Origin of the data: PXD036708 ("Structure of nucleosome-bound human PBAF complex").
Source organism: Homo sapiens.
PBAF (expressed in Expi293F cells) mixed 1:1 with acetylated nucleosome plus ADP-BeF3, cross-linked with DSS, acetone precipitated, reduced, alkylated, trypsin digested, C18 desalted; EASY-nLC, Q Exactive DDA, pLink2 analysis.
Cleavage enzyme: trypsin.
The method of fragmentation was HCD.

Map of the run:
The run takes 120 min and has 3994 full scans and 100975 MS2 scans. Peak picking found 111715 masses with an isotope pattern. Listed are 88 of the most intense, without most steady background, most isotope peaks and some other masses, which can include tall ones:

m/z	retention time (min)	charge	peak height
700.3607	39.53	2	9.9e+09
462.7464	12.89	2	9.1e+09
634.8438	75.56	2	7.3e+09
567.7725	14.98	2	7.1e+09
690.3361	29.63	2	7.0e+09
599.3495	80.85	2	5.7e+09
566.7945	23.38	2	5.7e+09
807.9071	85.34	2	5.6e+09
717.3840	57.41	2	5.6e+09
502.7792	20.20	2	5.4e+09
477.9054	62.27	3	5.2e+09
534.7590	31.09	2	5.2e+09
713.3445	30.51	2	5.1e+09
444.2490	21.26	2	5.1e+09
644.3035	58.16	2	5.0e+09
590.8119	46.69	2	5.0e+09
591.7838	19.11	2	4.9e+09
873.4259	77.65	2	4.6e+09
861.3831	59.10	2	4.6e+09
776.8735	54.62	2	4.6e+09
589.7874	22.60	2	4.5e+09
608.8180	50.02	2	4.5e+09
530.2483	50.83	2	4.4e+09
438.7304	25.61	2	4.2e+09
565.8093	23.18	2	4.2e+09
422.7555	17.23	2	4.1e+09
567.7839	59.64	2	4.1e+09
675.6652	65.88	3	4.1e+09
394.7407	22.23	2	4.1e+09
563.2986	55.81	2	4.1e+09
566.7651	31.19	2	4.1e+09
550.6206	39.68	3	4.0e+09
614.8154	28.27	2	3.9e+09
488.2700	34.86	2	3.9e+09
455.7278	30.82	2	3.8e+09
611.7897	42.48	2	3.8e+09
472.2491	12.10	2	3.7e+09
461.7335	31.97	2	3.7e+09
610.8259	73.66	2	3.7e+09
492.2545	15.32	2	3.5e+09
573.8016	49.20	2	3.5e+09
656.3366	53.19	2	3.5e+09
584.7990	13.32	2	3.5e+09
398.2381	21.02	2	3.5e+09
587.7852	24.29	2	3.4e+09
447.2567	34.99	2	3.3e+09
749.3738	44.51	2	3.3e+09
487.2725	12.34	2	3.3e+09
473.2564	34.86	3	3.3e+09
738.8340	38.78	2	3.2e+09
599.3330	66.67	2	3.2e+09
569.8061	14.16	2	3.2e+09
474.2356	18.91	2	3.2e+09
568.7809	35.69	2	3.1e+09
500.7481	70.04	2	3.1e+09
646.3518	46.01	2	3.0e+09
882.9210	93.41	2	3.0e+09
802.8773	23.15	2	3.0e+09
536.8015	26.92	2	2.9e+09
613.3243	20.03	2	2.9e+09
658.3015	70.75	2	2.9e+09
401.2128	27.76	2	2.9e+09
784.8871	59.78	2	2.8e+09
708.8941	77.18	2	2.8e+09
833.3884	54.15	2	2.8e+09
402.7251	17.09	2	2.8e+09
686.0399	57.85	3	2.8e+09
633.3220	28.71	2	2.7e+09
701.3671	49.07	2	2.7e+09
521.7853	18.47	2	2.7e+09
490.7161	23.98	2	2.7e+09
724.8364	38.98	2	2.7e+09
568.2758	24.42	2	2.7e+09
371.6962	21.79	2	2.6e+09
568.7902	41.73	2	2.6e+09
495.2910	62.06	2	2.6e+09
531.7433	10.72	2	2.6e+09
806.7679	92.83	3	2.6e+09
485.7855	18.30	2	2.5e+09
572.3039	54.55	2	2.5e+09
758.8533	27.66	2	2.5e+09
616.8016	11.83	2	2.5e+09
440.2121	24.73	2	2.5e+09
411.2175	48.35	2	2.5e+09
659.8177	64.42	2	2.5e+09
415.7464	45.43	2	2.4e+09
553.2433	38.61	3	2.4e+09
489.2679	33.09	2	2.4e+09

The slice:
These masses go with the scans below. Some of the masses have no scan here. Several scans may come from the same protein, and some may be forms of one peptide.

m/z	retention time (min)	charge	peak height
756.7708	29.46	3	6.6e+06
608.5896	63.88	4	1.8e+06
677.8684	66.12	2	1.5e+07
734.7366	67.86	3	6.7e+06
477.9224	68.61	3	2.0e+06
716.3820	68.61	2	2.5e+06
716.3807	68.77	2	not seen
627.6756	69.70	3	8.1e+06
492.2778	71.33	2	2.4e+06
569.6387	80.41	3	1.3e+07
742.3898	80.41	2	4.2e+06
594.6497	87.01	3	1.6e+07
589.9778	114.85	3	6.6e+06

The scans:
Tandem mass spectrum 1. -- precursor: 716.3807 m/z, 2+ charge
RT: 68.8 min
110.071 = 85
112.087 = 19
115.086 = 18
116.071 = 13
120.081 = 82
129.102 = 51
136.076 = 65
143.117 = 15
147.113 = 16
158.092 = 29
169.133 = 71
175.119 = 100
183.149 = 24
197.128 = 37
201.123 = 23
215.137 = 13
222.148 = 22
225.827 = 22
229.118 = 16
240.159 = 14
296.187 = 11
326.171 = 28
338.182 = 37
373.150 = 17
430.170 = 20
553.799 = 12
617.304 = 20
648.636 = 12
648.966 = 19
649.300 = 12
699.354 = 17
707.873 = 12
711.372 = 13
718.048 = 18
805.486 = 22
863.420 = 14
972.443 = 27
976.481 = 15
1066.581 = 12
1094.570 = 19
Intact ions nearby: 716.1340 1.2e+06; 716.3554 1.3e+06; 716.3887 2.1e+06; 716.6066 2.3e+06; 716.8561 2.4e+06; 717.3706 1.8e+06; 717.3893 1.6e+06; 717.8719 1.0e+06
Assignment: PVEILQEREYR
Conf.: 70%
Alternative assignments: -
Peak identities: imm. R-NH3 = 112.09; imm. Y = 136.08; y1-NH3 = 158.09; a2 = 169.13; y1 = 175.12; b2 = 197.13; b3 = 326.17; y2 = 338.18; y8^2 = 553.80; p-NH3^2 = 707.87; y7-NH3 = 976.48

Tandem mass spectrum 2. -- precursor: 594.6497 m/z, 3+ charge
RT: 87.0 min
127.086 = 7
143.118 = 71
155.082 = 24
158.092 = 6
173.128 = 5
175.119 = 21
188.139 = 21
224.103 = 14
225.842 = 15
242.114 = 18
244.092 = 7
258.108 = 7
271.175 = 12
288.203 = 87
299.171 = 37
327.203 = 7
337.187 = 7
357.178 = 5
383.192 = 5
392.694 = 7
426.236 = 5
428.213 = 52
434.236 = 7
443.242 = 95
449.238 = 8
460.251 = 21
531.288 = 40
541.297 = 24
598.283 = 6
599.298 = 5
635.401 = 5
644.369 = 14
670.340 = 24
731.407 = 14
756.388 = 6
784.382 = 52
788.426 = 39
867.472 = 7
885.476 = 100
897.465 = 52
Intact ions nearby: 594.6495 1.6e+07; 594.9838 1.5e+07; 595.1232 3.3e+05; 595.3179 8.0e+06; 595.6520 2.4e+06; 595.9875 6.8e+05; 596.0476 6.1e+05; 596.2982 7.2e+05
Assignment: (+57.02)-IQELENLPGSLAGDLR
Conf.: 75%
Alternative assignments: -
Peak identities: internal PG-CO = 127.09; a1 = 143.12; internal PG = 155.08; y1-NH3 = 158.09; y1 = 175.12; internal PGS-H2O = 224.10; internal PGS = 242.11; internal EN = 244.09; internal QE = 258.11; a2 = 271.18; y2 = 288.20; b2 = 299.17; internal LEN = 357.18; internal PGSLA = 426.24; b3 = 428.21; y9-H2O^2 = 434.24; y9^2 = 443.24; y4 = 460.25; y5 = 531.29; b4 = 541.30; y6 = 644.37; b5 = 670.34; y7 = 731.41; a6 = 756.39; b6 = 784.38; y8 = 788.43; y9-H2O = 867.47; y9 = 885.48; b7 = 897.47

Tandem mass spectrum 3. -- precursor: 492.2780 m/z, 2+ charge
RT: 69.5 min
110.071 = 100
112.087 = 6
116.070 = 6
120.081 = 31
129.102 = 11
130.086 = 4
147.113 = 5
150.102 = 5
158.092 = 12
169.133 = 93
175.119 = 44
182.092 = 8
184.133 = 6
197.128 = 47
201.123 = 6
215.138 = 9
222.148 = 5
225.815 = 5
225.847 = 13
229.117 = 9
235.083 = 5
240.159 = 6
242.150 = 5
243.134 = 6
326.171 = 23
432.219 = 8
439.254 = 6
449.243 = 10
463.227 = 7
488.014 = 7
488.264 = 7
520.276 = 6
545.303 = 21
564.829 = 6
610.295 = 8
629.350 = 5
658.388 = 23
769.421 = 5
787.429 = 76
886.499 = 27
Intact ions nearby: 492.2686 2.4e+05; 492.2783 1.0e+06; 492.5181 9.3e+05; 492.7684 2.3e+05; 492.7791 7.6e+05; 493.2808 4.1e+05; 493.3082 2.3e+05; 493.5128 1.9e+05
Assignment: PVEILQER
Conf.: 99%
Alternative assignments: -
Peak identities: imm. R-NH3 = 112.09; y1-NH3 = 158.09; a2 = 169.13; y1 = 175.12; b2 = 197.13; internal VE-CO = 201.12; internal EI-CO = 215.14; internal VE = 229.12; internal LQ = 242.15; internal EI = 243.13; b3 = 326.17; y3 = 432.22; b4 = 439.25; y4 = 545.30; y5 = 658.39; y6-H2O = 769.42; y6 = 787.43; y7 = 886.50

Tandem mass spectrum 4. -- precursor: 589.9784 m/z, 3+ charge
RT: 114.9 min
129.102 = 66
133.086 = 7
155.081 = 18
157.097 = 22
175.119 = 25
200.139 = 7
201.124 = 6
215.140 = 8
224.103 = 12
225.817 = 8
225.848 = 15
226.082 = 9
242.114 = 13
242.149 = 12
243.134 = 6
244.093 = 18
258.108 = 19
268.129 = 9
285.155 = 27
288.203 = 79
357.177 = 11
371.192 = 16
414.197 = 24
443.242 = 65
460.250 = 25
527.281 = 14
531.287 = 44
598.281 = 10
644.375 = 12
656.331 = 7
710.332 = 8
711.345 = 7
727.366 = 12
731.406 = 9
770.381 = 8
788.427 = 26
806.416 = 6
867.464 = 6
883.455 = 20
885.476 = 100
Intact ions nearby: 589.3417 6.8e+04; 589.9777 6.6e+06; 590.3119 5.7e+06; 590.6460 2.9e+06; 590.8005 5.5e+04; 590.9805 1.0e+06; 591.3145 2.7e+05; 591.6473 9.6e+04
Assignment: (+43.01)-IQELENLPGSLAGDLR
Conf.: 90%
Alternative assignments: -
Peak identities: a1 = 129.10; internal PG = 155.08; b1 = 157.10; y1 = 175.12; internal SL = 201.12; internal EL-CO = 215.14; internal PGS-H2O = 224.10; internal EN-H2O = 226.08; internal PGS = 242.11; internal LAG = 242.15; internal EL = 243.13; internal EN = 244.09; internal QE = 258.11; b2-NH3 = 268.13; b2 = 285.16; y2 = 288.20; internal LEN = 357.18; internal QEL = 371.19; b3 = 414.20; y9^2 = 443.24; y4 = 460.25; b4 = 527.28; y5 = 531.29; y6 = 644.38; b5 = 656.33; y7 = 731.41; y8 = 788.43; y15^2 = 806.42; y9-H2O = 867.46; b7 = 883.46; y9 = 885.48

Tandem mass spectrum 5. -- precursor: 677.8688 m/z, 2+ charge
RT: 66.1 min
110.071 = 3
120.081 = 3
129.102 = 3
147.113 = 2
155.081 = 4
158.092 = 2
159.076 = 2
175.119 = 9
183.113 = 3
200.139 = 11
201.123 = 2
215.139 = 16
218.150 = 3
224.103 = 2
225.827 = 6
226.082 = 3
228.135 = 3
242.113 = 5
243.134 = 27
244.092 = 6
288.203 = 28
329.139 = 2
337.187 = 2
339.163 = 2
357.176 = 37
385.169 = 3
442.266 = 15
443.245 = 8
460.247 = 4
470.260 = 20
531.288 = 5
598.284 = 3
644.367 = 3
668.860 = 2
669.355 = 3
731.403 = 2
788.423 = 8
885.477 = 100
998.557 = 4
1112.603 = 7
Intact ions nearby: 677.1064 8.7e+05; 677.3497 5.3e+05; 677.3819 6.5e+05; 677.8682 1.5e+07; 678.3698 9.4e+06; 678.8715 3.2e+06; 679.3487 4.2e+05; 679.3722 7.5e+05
Compared with scan 4, the neutral mass is about 413.19 Da lighter. The peaks in common include scan 4's y2, y4, y5, y6, y7, y8, y9 and y9^2. Moved by the same mass: that scan's b5 to 243.13 (b2 here), b7 to 470.26 (b4 here).
Assignment: LENLPGSLAGDLR
Conf.: 99%
Alternative assignments: -
Peak identities: internal PG = 155.08; y1-NH3 = 158.09; y1 = 175.12; internal SL-H2O = 183.11; internal NL-CO = 200.14; internal SL = 201.12; a2 = 215.14; internal PGS-H2O = 224.10; internal EN-H2O = 226.08; internal NL = 228.14; internal PGS = 242.11; b2 = 243.13; internal EN = 244.09; y2 = 288.20; b3-H2O = 339.16; b3 = 357.18; a4 = 442.27; y9^2 = 443.25; y4 = 460.25; b4 = 470.26; y5 = 531.29; y6 = 644.37; p-H2O^2 = 668.86; p-NH3^2 = 669.36; y7 = 731.40; y8 = 788.42; y9 = 885.48; y10 = 998.56; y11 = 1112.60

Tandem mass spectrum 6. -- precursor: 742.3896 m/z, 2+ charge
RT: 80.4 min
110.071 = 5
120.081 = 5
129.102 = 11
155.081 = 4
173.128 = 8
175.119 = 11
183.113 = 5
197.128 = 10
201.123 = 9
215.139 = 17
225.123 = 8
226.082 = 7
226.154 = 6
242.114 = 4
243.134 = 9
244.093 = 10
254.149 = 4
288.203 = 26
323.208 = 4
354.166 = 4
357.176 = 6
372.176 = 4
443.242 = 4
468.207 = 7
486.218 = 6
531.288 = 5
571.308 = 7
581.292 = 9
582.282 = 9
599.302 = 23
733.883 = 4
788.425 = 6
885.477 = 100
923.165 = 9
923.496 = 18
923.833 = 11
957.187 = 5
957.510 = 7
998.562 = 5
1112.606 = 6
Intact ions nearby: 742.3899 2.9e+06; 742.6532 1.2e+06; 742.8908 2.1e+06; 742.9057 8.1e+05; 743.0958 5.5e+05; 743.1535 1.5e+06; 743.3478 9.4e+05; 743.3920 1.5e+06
Relative to scan 5, the neutral mass is about 129.04 Da heavier. Recurring here: that scan's y1, y2, y5, y8, y9, y9^2, y10 and y11. Moved by the same mass: that scan's b2 to 372.18 (b3 here), b3 to 486.22 (b4 here), b4 to 599.30 (b5 here).
Assignment: ELENLPGSLAGDLR
Conf.: 99%
Alternative assignments: -
Peak identities: internal PG = 155.08; internal SL-CO = 173.13; y1 = 175.12; internal SL-H2O = 183.11; internal SL = 201.12; a2 = 215.14; b2-H2O = 225.12; internal EN-H2O = 226.08; internal PGS = 242.11; b2 = 243.13; internal EN = 244.09; y2 = 288.20; b3-H2O = 354.17; internal LEN = 357.18; b3 = 372.18; y9^2 = 443.24; b4-H2O = 468.21; b4 = 486.22; y5 = 531.29; a5 = 571.31; b5-H2O = 581.29; b5-NH3 = 582.28; b5 = 599.30; p-NH3^2 = 733.88; y8 = 788.43; y9 = 885.48; y10 = 998.56; y11 = 1112.61

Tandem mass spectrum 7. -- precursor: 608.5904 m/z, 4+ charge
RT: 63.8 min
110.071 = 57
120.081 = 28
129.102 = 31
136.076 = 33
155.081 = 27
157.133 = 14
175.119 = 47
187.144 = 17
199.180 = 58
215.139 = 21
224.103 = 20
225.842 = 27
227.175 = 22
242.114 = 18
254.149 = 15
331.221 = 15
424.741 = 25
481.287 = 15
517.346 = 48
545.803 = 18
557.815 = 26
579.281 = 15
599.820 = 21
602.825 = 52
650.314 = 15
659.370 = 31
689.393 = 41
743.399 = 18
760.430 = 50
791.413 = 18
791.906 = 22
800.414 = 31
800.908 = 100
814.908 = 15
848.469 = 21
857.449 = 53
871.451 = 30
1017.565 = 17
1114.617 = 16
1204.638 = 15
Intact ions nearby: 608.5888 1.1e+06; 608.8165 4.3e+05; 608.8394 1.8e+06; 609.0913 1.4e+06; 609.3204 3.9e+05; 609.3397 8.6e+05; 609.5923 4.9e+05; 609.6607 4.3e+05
Assignment: IAHRIQELENLPGSLAGDLRTK
Conf.: 90%
Alternative assignments: -
Peak identities: imm. H = 110.07; y1-H2O = 129.10; internal PG = 155.08; a2 = 157.13; internal PGS-H2O = 224.10; internal PGS = 242.11; y7^3 = 254.15; b7^2 = 424.74; b8^2 = 481.29; y4 = 517.35; b9^2 = 545.80; y11^2 = 557.82; b10^2 = 602.83; b11^2 = 659.37; y6 = 689.39; y7-NH3 = 743.40; y7 = 760.43; b7 = 848.47; y10 = 1017.57; y11 = 1114.62; b10 = 1204.64

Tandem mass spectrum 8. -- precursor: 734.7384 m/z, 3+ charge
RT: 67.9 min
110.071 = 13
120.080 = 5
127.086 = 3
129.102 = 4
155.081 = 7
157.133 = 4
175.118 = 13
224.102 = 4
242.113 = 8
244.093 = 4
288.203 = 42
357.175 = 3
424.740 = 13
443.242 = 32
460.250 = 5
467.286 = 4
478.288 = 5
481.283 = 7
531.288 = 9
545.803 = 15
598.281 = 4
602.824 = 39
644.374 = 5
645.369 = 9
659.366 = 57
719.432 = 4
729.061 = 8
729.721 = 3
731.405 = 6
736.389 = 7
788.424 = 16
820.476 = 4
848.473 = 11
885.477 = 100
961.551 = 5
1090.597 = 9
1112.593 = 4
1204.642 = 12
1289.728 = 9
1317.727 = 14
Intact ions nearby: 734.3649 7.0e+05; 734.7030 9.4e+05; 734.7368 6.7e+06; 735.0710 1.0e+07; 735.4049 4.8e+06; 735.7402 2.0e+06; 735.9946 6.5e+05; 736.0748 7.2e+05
Compared with scan 7, the neutral mass is about 229.14 Da lighter. Shared peaks include that scan's b7, b7^2, b8^2, b9^2, b10, b10^2 and b11^2. Moved by the same mass: scan 7's y4 to 288.20 (y2 here), y6 to 460.25 (y4 here), y7 to 531.29 (y5 here), y10 to 788.42 (y8 here), y11 to 885.48 (y9 here).
Assignment: IAHRIQELENLPGSLAGDLR
Conf.: 99%
Alternative assignments: -
Peak identities: imm. H = 110.07; internal PG-CO = 127.09; internal PG = 155.08; a2 = 157.13; y1 = 175.12; internal PGS-H2O = 224.10; internal PGS = 242.11; internal EN = 244.09; y2 = 288.20; internal LEN = 357.18; b7^2 = 424.74; y9^2 = 443.24; y4 = 460.25; b4 = 478.29; b8^2 = 481.28; y5 = 531.29; b9^2 = 545.80; b10^2 = 602.82; y6 = 644.37; b11^2 = 659.37; b6 = 719.43; p-NH3^3 = 729.06; y7 = 731.41; y8 = 788.42; a7 = 820.48; b7 = 848.47; y9 = 885.48; b8 = 961.55; b9 = 1090.60; b10 = 1204.64; a11 = 1289.73; b11 = 1317.73

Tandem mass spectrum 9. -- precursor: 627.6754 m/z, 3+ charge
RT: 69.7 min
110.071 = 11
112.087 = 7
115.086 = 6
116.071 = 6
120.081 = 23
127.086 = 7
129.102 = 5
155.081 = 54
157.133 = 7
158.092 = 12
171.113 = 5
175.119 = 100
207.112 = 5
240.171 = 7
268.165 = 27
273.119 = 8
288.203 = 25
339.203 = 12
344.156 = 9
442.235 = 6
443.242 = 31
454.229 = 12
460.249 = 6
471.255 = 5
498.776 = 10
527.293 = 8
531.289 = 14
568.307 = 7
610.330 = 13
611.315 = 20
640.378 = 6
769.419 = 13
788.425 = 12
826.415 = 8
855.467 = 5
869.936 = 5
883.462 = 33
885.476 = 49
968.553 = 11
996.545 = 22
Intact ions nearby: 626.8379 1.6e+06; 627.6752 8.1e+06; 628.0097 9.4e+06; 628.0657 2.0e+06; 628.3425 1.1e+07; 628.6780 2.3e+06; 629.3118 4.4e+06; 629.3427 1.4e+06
Compared with scan 8, this peptide measures about 321.19 Da lighter. Shared peaks include scan 8's y1, y2, y4, y5, y8, y9 and y9^2. Moved by the same mass, divided by the ion's charge: that scan's b7 to 527.29 (b4 here), b9 to 769.42 (b6 here), b10 to 883.46 (b7 here), b10^2 to 442.24 (b7^2 here), b11 to 996.55 (b8 here).
Assignment: RIQELENLPGSLAGDLR
Conf.: 99%
Alternative assignments: -
Peak identities: imm. R-NH3 = 112.09; b2-NH3^2 = 127.09; internal PG = 155.08; y1-NH3 = 158.09; y1 = 175.12; internal LPG = 268.17; y2 = 288.20; b7^2 = 442.24; y9^2 = 443.24; internal ENLP = 454.23; y4 = 460.25; b8^2 = 498.78; b4 = 527.29; y5 = 531.29; b11-H2O^2 = 610.33; b5 = 640.38; b6 = 769.42; y8 = 788.43; a7 = 855.47; b7 = 883.46; y9 = 885.48; a8 = 968.55; b8 = 996.55

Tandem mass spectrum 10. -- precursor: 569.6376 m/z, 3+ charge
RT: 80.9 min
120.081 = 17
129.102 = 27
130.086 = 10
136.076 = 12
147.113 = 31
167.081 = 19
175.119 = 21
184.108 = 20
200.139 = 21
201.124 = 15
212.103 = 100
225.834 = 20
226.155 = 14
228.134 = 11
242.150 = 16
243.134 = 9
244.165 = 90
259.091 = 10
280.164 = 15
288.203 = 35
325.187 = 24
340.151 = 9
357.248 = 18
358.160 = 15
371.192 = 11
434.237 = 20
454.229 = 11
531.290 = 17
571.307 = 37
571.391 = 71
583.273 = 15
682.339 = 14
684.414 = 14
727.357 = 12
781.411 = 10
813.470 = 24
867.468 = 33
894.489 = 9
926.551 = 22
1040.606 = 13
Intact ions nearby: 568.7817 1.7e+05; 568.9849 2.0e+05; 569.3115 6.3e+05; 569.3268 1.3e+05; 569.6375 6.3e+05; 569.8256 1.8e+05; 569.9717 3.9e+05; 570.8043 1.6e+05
Assignment: IQELENLPGS(-18.01)LAGDLR
Conf.: 35%
Alternative assignments: -
Peak identities: y1 = 175.12; b2 = 242.15; y2 = 288.20; b3 = 371.19; y9^2 = 434.24; y5 = 531.29; b6 = 727.36; y9 = 867.47

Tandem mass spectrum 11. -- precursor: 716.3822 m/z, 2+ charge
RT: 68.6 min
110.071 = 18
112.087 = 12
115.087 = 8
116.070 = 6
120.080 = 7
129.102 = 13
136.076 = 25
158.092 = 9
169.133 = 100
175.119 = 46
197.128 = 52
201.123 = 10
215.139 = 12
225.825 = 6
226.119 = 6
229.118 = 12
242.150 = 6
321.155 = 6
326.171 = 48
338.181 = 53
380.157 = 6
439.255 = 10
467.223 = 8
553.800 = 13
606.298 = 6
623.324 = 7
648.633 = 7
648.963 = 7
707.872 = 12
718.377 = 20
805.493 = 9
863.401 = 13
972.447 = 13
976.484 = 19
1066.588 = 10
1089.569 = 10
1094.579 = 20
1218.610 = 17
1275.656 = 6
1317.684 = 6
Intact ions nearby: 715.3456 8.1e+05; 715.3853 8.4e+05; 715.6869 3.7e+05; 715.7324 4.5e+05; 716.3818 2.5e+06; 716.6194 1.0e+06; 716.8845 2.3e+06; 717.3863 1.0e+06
Against scan 3, the neutral mass is about 448.21 Da heavier. Shared peaks include scan 3's b2, b3, b4 and y1.
Assignment: PVEILQEREYR
Conf.: 99%
Alternative assignments: -
Peak identities: imm. R-NH3 = 112.09; imm. Y = 136.08; y1-NH3 = 158.09; a2 = 169.13; y1 = 175.12; b2 = 197.13; internal VE-CO = 201.12; internal VE = 229.12; internal LQ = 242.15; y2-NH3 = 321.16; b3 = 326.17; y2 = 338.18; b4 = 439.26; y3 = 467.22; y8^2 = 553.80; y4-NH3 = 606.30; y4 = 623.32; p-NH3^2 = 707.87; y6-NH3 = 863.40; y7-NH3 = 976.48; a9 = 1066.59; y8-NH3 = 1089.57; b9 = 1094.58; y9-NH3 = 1218.61; y10-NH3 = 1317.68

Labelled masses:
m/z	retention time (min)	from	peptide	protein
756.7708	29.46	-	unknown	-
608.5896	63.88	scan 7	IAHRIQELENLPGSLAGDLRTK	SMARCA4
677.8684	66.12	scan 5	LENLPGSLAGDLR	SMARCA4
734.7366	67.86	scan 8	IAHRIQELENLPGSLAGDLR	SMARCA4
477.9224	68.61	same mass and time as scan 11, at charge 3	PVEILQEREYR	SMARCA4 (or a close relative)
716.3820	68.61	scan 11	PVEILQEREYR	SMARCA4 (or a close relative)
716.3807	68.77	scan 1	PVEILQEREYR (uncertain)	SMARCA4 (or a close relative), if the peptide is right
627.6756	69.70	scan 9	RIQELENLPGSLAGDLR	SMARCA4
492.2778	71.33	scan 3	PVEILQER	SMARCA4 (or a close relative)
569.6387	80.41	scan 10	IQELENLPGS(-18.01)LAGDLR (only a guess)	SMARCA4, if the peptide is right
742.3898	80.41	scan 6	ELENLPGSLAGDLR	SMARCA4
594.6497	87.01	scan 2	(+57.02)-IQELENLPGSLAGDLR (uncertain)	SMARCA4, if the peptide is right
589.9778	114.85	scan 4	(+43.01)-IQELENLPGSLAGDLR	SMARCA4

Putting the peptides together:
- Scans 3, 4, 5, 6, 7, 8, 9 and 11: 8 peptides of SWI/SNF-related matrix-associated actin-dependent regulator of chromatin subfamily A member 4 (SMARCA4, P51532). These scans cover residues 363-373 and 378-399 of its 1647 residues. 2 of the peptides could also come from a close relative. Scans 1, 2 and 10 may belong here too.